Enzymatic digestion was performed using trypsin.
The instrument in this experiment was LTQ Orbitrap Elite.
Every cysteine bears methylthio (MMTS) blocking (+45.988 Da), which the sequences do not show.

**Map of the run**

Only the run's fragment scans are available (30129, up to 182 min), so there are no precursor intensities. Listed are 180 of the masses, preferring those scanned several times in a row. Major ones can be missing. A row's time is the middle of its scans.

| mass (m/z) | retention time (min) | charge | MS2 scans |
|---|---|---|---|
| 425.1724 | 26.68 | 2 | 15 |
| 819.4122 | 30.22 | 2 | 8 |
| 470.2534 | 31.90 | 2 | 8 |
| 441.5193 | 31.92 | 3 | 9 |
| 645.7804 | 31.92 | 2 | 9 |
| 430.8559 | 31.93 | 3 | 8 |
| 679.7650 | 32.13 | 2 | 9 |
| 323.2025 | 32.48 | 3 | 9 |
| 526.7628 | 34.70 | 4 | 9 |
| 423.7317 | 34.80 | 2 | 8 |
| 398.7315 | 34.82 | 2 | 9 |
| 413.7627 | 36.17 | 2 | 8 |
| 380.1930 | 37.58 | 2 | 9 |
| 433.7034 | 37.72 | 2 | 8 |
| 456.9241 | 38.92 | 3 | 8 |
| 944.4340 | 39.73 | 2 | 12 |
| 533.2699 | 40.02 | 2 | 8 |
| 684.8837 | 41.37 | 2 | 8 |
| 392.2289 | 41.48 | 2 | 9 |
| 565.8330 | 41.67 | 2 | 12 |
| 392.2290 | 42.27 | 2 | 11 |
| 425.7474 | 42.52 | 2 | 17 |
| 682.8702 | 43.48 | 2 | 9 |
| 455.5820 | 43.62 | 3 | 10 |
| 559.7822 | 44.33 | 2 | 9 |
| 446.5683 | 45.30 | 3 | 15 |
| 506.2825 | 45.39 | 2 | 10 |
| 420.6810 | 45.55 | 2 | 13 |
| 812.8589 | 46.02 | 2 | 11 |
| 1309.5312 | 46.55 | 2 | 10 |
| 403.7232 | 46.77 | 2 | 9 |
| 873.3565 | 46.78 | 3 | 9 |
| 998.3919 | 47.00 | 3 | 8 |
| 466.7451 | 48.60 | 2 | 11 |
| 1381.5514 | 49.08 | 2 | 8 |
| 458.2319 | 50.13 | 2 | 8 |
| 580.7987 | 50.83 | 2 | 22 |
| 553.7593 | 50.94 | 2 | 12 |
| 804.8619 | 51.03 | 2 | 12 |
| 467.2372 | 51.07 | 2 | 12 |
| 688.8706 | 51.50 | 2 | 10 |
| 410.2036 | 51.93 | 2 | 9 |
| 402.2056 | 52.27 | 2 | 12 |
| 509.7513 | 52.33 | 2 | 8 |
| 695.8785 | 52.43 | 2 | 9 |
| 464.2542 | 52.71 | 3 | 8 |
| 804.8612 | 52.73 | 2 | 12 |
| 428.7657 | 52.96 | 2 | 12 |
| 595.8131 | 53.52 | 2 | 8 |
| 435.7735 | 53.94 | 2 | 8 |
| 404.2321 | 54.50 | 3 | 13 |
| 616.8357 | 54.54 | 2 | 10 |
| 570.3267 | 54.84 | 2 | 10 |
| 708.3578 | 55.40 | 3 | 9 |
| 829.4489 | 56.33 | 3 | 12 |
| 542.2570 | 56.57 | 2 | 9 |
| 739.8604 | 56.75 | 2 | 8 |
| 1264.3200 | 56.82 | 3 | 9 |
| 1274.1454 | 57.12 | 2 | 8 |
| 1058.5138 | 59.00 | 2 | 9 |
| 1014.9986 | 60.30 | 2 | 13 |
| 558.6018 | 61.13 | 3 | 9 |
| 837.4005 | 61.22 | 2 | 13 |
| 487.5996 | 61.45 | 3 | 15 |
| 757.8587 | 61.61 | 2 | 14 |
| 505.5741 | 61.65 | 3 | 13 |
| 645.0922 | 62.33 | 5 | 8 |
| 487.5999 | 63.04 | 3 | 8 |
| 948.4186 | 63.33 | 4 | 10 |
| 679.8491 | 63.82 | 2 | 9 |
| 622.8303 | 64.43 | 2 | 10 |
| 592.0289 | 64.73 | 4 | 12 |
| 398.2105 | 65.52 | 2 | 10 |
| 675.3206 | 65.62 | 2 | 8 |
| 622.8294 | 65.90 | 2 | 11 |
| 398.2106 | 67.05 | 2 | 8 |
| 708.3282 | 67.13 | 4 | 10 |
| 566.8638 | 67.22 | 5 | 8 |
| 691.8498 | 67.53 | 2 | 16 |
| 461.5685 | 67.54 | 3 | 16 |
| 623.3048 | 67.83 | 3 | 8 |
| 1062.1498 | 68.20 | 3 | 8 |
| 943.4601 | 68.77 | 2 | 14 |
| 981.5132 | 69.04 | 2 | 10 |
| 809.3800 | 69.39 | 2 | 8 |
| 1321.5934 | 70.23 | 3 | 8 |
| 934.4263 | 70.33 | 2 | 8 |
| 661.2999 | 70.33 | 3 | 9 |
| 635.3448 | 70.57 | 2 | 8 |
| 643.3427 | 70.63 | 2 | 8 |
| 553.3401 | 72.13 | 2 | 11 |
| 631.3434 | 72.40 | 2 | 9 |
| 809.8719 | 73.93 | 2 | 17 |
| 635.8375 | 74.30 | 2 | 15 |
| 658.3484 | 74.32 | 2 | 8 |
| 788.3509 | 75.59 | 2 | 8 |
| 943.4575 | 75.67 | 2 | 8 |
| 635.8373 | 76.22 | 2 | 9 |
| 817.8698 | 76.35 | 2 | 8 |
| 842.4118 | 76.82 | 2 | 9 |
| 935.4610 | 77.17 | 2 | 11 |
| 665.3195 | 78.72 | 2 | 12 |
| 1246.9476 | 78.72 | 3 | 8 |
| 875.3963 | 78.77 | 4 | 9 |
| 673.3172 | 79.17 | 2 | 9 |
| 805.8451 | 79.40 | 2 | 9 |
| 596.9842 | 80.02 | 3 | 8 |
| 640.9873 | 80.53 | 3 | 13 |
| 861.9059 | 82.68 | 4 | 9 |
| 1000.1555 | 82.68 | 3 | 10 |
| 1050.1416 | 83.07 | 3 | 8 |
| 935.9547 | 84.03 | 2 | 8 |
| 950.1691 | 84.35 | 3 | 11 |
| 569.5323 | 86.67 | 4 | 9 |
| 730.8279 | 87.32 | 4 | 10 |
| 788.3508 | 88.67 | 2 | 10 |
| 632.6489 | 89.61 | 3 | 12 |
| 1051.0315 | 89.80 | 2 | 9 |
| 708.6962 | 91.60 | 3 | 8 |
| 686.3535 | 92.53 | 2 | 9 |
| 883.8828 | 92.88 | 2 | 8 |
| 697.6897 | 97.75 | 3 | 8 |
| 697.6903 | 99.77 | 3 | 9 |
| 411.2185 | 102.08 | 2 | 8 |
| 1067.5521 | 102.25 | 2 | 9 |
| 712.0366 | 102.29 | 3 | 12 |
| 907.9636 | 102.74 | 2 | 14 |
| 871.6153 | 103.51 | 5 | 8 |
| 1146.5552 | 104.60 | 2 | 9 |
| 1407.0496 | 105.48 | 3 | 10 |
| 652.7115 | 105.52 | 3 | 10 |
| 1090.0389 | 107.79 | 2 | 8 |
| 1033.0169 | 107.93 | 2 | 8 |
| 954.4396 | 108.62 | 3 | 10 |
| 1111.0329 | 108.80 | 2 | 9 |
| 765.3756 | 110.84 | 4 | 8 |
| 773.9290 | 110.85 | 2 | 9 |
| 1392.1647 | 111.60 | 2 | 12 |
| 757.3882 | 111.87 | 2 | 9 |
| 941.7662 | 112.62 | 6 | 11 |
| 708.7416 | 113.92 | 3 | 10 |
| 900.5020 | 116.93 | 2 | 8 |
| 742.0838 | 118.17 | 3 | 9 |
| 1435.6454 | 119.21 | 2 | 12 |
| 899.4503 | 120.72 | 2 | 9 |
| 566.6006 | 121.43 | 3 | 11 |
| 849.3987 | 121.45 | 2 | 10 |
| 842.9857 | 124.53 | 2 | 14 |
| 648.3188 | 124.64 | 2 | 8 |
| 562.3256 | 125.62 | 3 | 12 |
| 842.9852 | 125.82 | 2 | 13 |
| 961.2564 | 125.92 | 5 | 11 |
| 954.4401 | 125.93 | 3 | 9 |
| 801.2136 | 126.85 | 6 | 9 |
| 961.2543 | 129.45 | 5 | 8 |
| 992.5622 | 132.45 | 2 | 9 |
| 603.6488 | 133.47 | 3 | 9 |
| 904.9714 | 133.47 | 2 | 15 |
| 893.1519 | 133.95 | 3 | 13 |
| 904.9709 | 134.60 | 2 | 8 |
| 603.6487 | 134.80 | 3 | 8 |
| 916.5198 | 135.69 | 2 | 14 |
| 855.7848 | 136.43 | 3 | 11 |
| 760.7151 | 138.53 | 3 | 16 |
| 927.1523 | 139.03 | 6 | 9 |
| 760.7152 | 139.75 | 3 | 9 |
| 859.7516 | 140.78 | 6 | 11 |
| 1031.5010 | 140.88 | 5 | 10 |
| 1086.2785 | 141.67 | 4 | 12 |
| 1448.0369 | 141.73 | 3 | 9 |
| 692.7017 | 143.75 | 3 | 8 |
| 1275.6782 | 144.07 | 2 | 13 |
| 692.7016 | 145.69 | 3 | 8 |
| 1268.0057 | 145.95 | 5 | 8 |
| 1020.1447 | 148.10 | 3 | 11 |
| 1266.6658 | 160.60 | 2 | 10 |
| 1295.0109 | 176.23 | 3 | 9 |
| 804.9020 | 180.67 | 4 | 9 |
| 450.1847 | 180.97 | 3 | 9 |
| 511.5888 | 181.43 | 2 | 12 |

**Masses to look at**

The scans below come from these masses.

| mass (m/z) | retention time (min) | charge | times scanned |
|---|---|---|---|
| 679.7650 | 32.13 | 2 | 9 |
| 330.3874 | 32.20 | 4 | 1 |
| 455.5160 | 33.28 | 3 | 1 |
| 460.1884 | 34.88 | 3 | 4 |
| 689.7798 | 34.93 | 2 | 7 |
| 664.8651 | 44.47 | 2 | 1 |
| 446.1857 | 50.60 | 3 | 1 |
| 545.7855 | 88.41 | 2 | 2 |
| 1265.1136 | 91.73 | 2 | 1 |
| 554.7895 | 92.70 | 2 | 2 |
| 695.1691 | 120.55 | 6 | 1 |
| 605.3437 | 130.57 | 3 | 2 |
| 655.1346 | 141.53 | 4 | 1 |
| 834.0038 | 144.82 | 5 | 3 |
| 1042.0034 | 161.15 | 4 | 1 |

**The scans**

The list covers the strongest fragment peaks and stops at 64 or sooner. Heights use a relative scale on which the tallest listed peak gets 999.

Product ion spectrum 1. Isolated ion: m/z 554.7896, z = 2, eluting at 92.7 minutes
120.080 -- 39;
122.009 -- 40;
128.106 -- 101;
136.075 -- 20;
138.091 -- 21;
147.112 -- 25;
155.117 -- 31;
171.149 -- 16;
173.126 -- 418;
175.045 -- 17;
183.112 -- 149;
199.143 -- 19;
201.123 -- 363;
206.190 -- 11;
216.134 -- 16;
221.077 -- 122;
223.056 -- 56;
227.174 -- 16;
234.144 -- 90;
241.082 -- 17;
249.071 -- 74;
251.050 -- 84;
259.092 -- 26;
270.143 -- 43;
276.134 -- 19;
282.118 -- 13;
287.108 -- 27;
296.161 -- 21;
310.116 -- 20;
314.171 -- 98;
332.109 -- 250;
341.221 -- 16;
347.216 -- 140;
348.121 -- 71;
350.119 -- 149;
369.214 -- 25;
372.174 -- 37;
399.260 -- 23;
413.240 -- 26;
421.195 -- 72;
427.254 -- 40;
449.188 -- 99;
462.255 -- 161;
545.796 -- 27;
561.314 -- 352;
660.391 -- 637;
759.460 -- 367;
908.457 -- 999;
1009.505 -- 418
Interpretation: VTCVVVDISK [99%]
Assigned peaks: {"y1": 147.112, "internal VV-CO": 171.149, "a2": 173.126, "b2-H2O": 183.112, "internal VV": 199.143, "b2": 201.123, "y2-H2O": 216.134, "internal CV-CO": 221.077, "internal TC-CO": 223.056, "y2": 234.144, "internal CV": 249.071, "internal TC": 251.050, "internal VVD": 314.171, "b3-H2O": 332.109, "b3": 350.119, "internal VVVD": 413.240, "a4": 421.195, "internal VVDI": 427.254, "b4": 449.188, "y4": 462.255, "y6": 660.391, "y7": 759.460, "y8": 908.457, "y9": 1009.505}

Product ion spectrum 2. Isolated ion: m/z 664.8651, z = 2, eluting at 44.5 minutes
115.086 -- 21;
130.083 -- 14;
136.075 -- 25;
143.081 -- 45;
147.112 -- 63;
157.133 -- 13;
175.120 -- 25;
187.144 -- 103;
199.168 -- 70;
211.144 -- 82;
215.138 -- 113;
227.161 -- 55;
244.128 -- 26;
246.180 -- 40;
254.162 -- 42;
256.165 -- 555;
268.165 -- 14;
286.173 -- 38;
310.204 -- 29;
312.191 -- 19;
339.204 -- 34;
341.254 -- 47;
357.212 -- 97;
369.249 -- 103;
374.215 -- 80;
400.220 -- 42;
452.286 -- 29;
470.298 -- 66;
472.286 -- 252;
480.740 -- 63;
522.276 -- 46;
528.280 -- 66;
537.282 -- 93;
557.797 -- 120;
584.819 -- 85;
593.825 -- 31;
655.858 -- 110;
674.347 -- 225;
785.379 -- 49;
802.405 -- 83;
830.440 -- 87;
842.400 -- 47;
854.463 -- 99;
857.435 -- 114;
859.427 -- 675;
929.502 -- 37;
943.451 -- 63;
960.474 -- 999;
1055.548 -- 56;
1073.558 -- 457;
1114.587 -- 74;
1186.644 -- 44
Interpretation: AAILTGQGNEQVK [99%]
Assigned peaks: {"a2": 115.086, "b2": 143.081, "y1": 147.112, "internal LT-CO": 187.144, "internal LT": 215.138, "y2": 246.180, "b3": 256.165, "a4": 341.254, "y3-NH3": 357.212, "b4": 369.249, "internal LTGQ": 400.220, "b5-H2O": 452.286, "b5": 470.298, "y9++": 480.740, "y10-H2O++": 528.280, "y10++": 537.282, "y11-H2O++": 584.819, "y11++": 593.825, "parent-H2O++": 655.858, "y6": 674.347, "y7-NH3": 785.379, "y7": 802.405, "y8-NH3": 842.400, "y8": 859.427, "y9-NH3": 943.451, "y9": 960.474, "y10-H2O": 1055.548, "y10": 1073.558, "y11": 1186.644}

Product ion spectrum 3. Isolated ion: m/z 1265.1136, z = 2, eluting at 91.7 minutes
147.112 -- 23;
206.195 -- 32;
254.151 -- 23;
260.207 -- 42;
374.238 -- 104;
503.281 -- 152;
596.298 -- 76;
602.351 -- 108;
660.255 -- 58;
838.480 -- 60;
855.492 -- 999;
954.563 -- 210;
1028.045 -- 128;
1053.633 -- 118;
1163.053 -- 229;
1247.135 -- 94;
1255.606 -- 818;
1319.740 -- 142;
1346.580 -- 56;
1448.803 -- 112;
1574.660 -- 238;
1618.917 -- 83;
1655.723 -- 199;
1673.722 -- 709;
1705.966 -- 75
Interpretation: ENTEGEYSGLEHEVVPGVVENLK as its M+1 isotope [90%]
Assigned peaks: {"y1": 147.112, "internal VPG": 254.151, "y3": 374.238, "y4": 503.281, "y5": 602.351, "b6": 660.255, "y8-NH3": 838.480, "y8": 855.492, "y9": 954.563, "y10": 1053.633, "parent-H2O++": 1255.606, "y12": 1319.740, "b14": 1574.660, "b15-H2O": 1655.723, "b15": 1673.722}

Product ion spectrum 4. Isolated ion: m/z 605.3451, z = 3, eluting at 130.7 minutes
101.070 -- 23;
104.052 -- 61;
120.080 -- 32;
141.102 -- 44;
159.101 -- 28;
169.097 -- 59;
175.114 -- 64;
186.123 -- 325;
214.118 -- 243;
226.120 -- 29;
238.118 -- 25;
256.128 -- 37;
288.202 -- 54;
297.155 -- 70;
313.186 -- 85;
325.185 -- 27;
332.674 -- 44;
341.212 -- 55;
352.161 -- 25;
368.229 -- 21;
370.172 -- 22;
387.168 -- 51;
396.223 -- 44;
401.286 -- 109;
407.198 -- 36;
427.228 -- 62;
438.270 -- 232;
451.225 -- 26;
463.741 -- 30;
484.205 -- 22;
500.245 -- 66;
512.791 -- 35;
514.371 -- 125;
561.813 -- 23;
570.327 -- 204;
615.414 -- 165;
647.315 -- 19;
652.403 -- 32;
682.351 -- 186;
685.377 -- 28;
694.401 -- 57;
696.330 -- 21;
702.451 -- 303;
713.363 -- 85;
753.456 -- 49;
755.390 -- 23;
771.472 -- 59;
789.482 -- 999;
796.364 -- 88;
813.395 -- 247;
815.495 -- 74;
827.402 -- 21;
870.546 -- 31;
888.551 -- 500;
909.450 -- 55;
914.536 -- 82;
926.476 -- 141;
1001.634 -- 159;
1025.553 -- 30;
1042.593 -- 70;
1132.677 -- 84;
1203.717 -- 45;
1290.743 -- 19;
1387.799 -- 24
Interpretation: NVVNPSAMLVSSTLLLR [99%]
Assigned peaks: {"imm M": 104.052, "a2": 186.123, "b2": 214.118, "internal PSA-H2O": 238.118, "internal PSA": 256.128, "y2": 288.202, "b3": 313.186, "internal NPSA": 370.172, "internal PSAM": 387.168, "y3": 401.286, "b4": 427.228, "y4": 514.371, "y5": 615.414, "b7": 682.351, "y13++": 694.401, "y6": 702.451, "y7-H2O": 771.472, "y7": 789.482, "b8-NH3": 796.364, "b8": 813.395, "y8-H2O": 870.546, "y8": 888.551, "b9-NH3": 909.450, "b9": 926.476, "y9": 1001.634, "b10": 1025.553, "y10": 1132.677, "y11": 1203.717, "y12": 1290.743, "y13": 1387.799}

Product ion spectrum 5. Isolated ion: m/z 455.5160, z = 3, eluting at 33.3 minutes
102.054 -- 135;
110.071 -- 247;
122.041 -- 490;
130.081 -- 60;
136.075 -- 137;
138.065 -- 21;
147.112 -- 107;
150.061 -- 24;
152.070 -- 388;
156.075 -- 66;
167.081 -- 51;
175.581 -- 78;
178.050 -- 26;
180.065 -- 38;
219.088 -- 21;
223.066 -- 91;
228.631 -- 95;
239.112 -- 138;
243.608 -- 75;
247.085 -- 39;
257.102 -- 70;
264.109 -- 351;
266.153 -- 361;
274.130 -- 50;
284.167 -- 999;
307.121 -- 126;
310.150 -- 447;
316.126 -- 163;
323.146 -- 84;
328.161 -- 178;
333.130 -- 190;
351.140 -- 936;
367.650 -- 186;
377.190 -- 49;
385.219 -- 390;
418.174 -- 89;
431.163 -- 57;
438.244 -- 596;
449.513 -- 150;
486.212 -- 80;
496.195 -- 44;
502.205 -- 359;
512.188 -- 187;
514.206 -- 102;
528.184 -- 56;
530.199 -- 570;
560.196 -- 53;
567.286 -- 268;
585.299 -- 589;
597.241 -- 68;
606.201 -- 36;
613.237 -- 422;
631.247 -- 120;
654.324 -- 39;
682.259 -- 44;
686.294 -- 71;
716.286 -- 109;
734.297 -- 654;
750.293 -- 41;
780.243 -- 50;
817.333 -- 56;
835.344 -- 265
Interpretation: [+27.9949]-HNSYTCEATHK [85%]; HNS[+27.9949]YTCEATHK [5%]
Same sequence; the site is what is uncertain.
Assigned peaks, taking the likeliest candidate: {"imm E": 102.054, "imm H": 110.071, "imm Y": 136.075, "a1": 138.065, "y1": 147.112, "y4++": 228.631, "internal TH": 239.112, "y2": 284.167, "b5-H2O++": 307.121, "internal ATH": 310.150, "b5++": 316.126, "y6++": 367.650, "y3": 385.219, "y7++": 418.174, "y4-H2O": 438.244, "parent-H2O+++": 449.513, "a4": 502.205, "b4-H2O": 512.188, "b4": 530.199, "y5-H2O": 567.286, "y5": 585.299, "b5-H2O": 613.237, "b5": 631.247, "y6-H2O": 716.286, "y6": 734.297, "b6": 780.243, "y7-H2O": 817.333, "y7": 835.344}

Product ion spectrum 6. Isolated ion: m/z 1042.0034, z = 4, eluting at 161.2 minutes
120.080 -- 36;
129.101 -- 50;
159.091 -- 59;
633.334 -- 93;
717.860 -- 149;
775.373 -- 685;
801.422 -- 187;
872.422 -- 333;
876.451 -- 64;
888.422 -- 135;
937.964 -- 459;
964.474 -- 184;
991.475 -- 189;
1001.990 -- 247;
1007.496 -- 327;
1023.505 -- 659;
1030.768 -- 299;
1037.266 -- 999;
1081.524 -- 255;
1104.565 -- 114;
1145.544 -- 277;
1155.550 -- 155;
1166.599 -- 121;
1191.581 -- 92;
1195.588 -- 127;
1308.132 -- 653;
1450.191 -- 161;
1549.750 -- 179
Interpretation: NLVGETNEETSMRNPDRPTHLSLVSAPEVEDDSLERK [15%]; NKISDSLGYLFM[+15.9949]YENQKNQEQFMLQVENLSFFDK as its M+1 isotope [15%]; anything else [70%]
More than one peptide fits the precursor and some of the fragments.
Assigned peaks, taking the likeliest candidate: {"y1-H2O": 129.101, "y8": 991.475}

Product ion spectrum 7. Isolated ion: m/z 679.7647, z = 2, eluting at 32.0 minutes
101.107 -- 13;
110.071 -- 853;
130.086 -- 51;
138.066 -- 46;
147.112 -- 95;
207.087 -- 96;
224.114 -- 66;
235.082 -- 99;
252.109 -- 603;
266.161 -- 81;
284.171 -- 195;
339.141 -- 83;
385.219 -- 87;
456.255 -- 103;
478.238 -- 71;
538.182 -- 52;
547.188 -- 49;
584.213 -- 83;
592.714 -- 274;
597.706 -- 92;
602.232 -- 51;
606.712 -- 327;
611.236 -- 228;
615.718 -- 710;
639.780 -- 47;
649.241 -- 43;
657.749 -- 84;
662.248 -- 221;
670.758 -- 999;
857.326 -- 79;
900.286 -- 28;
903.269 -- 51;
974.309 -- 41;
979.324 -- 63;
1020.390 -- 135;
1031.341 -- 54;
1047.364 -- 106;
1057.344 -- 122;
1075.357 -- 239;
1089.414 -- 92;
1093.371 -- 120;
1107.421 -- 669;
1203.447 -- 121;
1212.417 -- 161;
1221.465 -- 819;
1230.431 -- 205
Relative to scan 5, the neutral mass is about 6.01 Da lighter. Shared peaks include scan 5's y1, y2 and y3.
Interpretation: HNSYTCEATHK with a sodium ion in place of a proton (+21.982 Da); the site is not settled [90%]
Assigned peaks: {"imm K": 101.107, "imm H": 110.071, "y1-NH3": 130.086, "y1": 147.112, "a2": 224.114, "b2-NH3": 235.082, "b2": 252.109, "y2-H2O": 266.161, "y2": 284.171, "b3": 339.141, "y3": 385.219, "y4": 456.255, "b9++": 538.182, "b10-H2O++": 597.706, "y10-H2O++": 602.232, "b10++": 606.712, "y10++": 611.236, "parent-H2O++": 670.758, "y7": 857.326, "b7": 903.269, "b8": 974.309, "y8": 1020.390, "a9": 1047.364, "b9-H2O": 1057.344, "b9": 1075.357, "y9-H2O": 1089.414, "y9": 1107.421, "y10-H2O": 1203.447, "b10": 1212.417, "y10": 1221.465}

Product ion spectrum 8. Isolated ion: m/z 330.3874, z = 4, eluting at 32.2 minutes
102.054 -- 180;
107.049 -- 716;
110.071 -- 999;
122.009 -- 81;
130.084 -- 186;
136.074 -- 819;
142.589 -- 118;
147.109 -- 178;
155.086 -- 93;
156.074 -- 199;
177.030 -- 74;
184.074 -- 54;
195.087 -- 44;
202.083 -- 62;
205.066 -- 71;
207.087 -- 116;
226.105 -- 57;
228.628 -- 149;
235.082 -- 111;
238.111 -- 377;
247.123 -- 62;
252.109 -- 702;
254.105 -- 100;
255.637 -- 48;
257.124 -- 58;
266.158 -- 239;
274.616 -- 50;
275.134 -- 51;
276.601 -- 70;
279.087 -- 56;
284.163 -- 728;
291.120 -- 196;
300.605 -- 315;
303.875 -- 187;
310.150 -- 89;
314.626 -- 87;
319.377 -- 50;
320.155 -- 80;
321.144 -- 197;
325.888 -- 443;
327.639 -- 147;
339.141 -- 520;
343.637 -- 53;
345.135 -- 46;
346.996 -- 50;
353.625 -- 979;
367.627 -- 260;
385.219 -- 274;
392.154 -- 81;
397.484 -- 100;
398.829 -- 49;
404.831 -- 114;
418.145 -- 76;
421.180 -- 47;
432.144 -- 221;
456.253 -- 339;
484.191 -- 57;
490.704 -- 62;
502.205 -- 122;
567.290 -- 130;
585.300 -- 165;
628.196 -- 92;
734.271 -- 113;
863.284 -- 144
Relative to scan 7, the neutral mass is about 39.99 Da lighter. Shared peaks include scan 7's b2, b3, y3 and y4. Shifted by that mass: that scan's b7 to 863.284.
Interpretation: HNSYT[-18.0106]CEATHK [85%]; anything else [15%]
Assigned peaks: {"imm E": 102.054, "imm H": 110.071, "imm Y": 136.074, "y2++": 142.589, "internal NS-H2O": 184.074, "internal NS": 202.083, "y4++": 228.628, "b2-NH3": 235.082, "b2": 252.109, "internal ATH": 310.150, "parent-H2O++++": 325.888, "b3": 339.141, "b6++": 367.627, "y3": 385.219, "b7++": 432.144, "y4": 456.253, "b4-H2O": 484.191, "y8++": 490.704, "b4": 502.205, "y5-H2O": 567.290, "y5": 585.300, "b7": 863.284}

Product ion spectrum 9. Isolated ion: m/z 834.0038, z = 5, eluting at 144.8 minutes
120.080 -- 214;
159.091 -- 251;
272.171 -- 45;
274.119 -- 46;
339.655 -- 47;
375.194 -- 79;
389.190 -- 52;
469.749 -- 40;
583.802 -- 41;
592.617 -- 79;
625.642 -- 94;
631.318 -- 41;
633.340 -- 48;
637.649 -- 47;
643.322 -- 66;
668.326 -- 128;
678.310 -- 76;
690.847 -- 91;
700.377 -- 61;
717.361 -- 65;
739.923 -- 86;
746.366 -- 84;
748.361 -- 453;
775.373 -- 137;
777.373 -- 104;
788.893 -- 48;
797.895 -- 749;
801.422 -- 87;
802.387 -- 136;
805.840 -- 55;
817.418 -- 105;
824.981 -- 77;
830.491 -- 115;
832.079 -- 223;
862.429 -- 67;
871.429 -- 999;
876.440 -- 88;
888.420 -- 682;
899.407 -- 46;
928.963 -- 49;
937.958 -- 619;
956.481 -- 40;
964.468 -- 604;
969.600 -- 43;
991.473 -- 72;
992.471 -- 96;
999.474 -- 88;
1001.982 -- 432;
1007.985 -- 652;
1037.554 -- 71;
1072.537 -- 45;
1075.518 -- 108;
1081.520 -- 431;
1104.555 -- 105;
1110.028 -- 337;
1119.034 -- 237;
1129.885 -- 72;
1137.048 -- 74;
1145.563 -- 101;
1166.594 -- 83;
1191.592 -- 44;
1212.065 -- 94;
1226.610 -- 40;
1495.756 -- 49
Interpretation: unknown

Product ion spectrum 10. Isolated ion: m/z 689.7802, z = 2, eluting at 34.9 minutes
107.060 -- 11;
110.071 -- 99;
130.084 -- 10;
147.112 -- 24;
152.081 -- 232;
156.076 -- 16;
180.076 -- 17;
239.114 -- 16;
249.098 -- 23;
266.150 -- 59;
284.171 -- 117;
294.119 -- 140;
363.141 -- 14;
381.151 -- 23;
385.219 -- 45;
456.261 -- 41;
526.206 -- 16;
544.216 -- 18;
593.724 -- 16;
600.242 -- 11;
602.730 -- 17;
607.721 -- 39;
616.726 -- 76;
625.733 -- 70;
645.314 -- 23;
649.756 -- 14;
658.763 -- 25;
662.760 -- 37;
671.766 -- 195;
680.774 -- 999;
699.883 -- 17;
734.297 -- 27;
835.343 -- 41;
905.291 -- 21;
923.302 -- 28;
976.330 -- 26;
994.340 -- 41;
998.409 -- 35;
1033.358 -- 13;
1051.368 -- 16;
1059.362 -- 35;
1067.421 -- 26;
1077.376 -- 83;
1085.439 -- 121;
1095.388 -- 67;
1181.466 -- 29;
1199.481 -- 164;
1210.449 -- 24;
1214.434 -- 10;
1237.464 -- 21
Against scan 5, this peptide measures about 14.02 Da heavier. Recurring here: scan 5's y1, y2, y3, y6 and y7. Moved by the same mass: that scan's b4 to 544.216.
Interpretation: [+42.0106]-HNSYTCEATHK [65%]; anything else [35%]
Assigned peaks: {"imm H": 110.071, "y1-NH3": 130.084, "y1": 147.112, "a1": 152.081, "b1": 180.076, "internal TH": 239.114, "y2": 284.171, "b2": 294.119, "b3-H2O": 363.141, "b3": 381.151, "y3": 385.219, "y4": 456.261, "b4-H2O": 526.206, "b4": 544.216, "y10++": 600.242, "b10-H2O++": 607.721, "b10++": 616.726, "parent-H2O++": 680.774, "y6": 734.297, "y7": 835.343, "b7-H2O": 905.291, "b7": 923.302, "b8-H2O": 976.330, "b8": 994.340, "y8": 998.409, "y9-H2O": 1067.421, "b9-H2O": 1077.376, "y9": 1085.439, "b9": 1095.388, "y10-H2O": 1181.466, "y10": 1199.481, "b10-H2O": 1214.434}

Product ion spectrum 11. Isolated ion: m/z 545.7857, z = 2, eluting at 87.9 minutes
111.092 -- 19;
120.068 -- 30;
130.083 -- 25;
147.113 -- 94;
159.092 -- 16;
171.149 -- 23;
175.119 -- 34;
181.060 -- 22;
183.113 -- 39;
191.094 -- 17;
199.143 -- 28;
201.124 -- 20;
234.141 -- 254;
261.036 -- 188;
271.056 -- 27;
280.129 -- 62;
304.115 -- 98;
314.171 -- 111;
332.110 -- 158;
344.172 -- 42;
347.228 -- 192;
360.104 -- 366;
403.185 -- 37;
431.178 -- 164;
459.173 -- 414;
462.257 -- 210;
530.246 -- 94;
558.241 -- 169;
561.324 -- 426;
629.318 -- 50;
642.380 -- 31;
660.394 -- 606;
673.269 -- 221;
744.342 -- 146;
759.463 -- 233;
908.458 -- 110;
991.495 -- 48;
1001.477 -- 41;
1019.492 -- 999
Relative to scan 1, the neutral mass is about 18.01 Da lighter. The peaks in common include scan 1's y1, y4, y6, y7 and y8. Shifted by that mass: that scan's b2 to 183.113, b3 to 332.110, b4 to 431.178, y9 to 991.495.
Interpretation: VT[-18.0106]CVVVDISK [90%]
Assigned peaks: {"y1": 147.113, "internal VV-CO": 171.149, "b2": 183.113, "internal VV": 199.143, "internal IS": 201.124, "a3": 304.115, "internal VVD": 314.171, "b3": 332.110, "y3": 347.228, "a4": 403.185, "b4": 431.178, "y4": 462.257, "b5": 530.246, "y5": 561.324, "b6": 629.318, "y6-H2O": 642.380, "y6": 660.394, "b7": 744.342, "y7": 759.463, "y8": 908.458, "y9": 991.495}

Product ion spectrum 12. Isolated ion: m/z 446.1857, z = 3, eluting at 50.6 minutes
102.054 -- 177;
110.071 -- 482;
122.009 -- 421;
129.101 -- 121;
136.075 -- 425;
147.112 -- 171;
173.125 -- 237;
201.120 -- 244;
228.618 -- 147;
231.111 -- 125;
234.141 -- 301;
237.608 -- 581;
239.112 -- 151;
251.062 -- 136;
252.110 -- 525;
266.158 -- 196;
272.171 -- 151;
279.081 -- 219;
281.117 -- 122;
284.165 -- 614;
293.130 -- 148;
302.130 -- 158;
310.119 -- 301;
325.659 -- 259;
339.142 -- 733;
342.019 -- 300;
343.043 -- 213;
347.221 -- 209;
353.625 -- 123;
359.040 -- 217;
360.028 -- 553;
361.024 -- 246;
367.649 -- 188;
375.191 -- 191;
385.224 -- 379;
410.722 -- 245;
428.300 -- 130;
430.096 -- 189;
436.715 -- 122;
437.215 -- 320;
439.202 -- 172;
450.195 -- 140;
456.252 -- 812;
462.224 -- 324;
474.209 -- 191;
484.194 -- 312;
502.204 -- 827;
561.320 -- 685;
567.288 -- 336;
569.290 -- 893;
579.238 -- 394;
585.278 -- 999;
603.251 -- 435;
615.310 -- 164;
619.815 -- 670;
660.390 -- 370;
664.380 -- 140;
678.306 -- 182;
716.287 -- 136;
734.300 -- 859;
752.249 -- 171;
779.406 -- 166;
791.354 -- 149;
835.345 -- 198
Compared with scan 8, this peptide measures about 18.01 Da heavier. Recurring here: that scan's b2, b3, b4, y3 and y4.
Interpretation: HNSYTCEATHK [99%]
Assigned peaks: {"imm E": 102.054, "imm H": 110.071, "y1-H2O": 129.101, "imm Y": 136.075, "y1": 147.112, "b2": 252.110, "b5-H2O++": 293.130, "b5++": 302.130, "b3": 339.142, "y6++": 367.649, "y3": 385.224, "y4": 456.252, "a4": 474.209, "b4-H2O": 484.194, "b4": 502.204, "y5-H2O": 567.288, "b5": 603.251, "y6-H2O": 716.287, "y6": 734.300, "b6": 752.249, "y7": 835.345}

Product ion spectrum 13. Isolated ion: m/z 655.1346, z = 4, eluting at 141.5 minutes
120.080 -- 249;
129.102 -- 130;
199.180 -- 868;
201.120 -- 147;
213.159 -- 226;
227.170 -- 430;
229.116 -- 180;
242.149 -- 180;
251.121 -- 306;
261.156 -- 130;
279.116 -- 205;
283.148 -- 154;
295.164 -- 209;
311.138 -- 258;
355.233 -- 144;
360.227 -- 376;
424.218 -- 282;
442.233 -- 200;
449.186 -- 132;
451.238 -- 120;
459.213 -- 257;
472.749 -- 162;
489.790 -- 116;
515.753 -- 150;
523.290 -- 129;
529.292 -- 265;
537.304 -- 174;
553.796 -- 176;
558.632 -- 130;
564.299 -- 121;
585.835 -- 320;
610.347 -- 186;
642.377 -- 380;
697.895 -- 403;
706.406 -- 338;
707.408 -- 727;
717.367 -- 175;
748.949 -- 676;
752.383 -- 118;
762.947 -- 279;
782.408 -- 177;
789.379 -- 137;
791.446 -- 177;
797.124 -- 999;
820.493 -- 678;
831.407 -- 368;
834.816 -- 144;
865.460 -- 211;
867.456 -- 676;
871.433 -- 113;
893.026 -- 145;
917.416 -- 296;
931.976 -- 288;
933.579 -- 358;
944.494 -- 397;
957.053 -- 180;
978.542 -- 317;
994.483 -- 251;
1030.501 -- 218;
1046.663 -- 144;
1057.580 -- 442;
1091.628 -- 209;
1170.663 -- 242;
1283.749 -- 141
Interpretation: LIANYKQFLIQLIILNHELYR as its M+2 isotope [99%]
Assigned peaks: {"imm F": 120.080, "a2": 199.180, "internal IQ": 242.149, "internal LIQ": 355.233, "y7++": 472.749, "y8++": 529.292, "y9++": 585.835, "y10++": 642.377, "y11-NH3++": 697.895, "y11++": 706.406, "y5": 717.367, "y12++": 762.947, "y19+++": 797.124, "y6": 831.407, "y20+++": 834.816, "y14++": 893.026, "y7": 944.494, "y15++": 957.053, "b8": 978.542, "y8": 1057.580, "b9": 1091.628, "y9": 1170.663, "y10": 1283.749}

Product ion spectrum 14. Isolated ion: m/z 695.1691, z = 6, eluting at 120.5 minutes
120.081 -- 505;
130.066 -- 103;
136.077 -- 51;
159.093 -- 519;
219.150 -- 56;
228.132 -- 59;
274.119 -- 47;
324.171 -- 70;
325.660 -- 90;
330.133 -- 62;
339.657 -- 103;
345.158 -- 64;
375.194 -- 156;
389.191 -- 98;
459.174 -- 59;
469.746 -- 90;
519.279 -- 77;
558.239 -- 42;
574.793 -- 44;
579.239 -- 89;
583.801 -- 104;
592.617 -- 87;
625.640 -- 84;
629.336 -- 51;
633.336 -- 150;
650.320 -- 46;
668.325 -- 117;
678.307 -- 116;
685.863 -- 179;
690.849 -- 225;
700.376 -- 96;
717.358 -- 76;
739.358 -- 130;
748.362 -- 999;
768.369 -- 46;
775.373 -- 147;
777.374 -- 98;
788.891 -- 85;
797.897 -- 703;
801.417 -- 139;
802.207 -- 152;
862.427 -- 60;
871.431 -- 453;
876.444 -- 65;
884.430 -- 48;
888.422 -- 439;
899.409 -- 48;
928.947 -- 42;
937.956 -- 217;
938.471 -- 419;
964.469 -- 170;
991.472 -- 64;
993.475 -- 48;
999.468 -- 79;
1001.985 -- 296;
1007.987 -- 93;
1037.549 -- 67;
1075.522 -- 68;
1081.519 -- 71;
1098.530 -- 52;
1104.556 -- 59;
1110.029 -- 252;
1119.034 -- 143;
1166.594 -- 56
Interpretation: unidentified

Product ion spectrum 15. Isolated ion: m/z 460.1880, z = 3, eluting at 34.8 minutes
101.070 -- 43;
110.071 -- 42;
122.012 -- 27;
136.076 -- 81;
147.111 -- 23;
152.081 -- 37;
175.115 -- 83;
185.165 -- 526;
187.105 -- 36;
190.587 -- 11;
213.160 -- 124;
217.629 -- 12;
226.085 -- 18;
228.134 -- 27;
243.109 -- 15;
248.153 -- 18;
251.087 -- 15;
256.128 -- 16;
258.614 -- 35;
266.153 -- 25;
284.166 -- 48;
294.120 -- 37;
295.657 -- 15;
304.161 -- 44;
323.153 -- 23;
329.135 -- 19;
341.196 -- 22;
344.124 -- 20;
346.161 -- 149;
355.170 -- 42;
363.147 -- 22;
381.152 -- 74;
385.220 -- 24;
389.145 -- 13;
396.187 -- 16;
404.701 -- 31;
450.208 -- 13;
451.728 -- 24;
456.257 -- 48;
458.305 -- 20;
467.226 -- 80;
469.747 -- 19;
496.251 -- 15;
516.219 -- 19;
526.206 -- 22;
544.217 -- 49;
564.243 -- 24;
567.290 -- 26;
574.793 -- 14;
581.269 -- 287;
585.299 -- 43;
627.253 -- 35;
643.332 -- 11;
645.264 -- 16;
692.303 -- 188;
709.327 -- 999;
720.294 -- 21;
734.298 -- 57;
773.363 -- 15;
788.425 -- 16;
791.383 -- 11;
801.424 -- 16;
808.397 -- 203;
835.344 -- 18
Compared with scan 12, the neutral mass is about 42.01 Da heavier. Recurring here: that scan's y1, y3, y4, y6 and y7. Shifted by that mass: scan 12's b2 to 294.120, b3 to 381.152, b4 to 544.217, b5 to 645.264.
Interpretation: [+42.0106]-HNSYTCEATHK [75%]; anything else [25%]
Assigned peaks: {"imm H": 110.071, "imm Y": 136.076, "y1": 147.111, "a1": 152.081, "b2": 294.120, "b3": 381.152, "y3": 385.220, "y4": 456.257, "a4": 516.219, "b4-H2O": 526.206, "b4": 544.217, "y5-H2O": 567.290, "y5": 585.299, "b5-H2O": 627.253, "b5": 645.264, "y6": 734.298, "y7": 835.344}

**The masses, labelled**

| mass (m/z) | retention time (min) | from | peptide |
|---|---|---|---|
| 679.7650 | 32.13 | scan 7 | HNSYTCEATHK + a sodium ion in place of a proton (+21.982 Da) (site open) |
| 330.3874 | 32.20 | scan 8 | HNSYT[-18.0106]CEATHK |
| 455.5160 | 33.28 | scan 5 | [+27.9949]-HNSYTCEATHK (site uncertain) |
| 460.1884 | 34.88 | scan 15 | [+42.0106]-HNSYTCEATHK (uncertain) |
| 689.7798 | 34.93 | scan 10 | [+42.0106]-HNSYTCEATHK (uncertain) |
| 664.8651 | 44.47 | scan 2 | AAILTGQGNEQVK |
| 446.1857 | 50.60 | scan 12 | HNSYTCEATHK |
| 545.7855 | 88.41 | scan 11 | VT[-18.0106]CVVVDISK |
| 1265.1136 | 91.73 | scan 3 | ENTEGEYSGLEHEVVPGVVENLK as its M+1 isotope |
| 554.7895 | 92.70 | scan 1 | VTCVVVDISK |
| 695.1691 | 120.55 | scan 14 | unassigned |
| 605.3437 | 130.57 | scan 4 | NVVNPSAMLVSSTLLLR |
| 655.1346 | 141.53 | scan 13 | LIANYKQFLIQLIILNHELYR as its M+2 isotope |
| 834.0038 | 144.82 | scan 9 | unassigned |
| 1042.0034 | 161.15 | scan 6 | NLVGETNEETSMRNPDRPTHLSLVSAPEVEDDSLERK (only a guess) |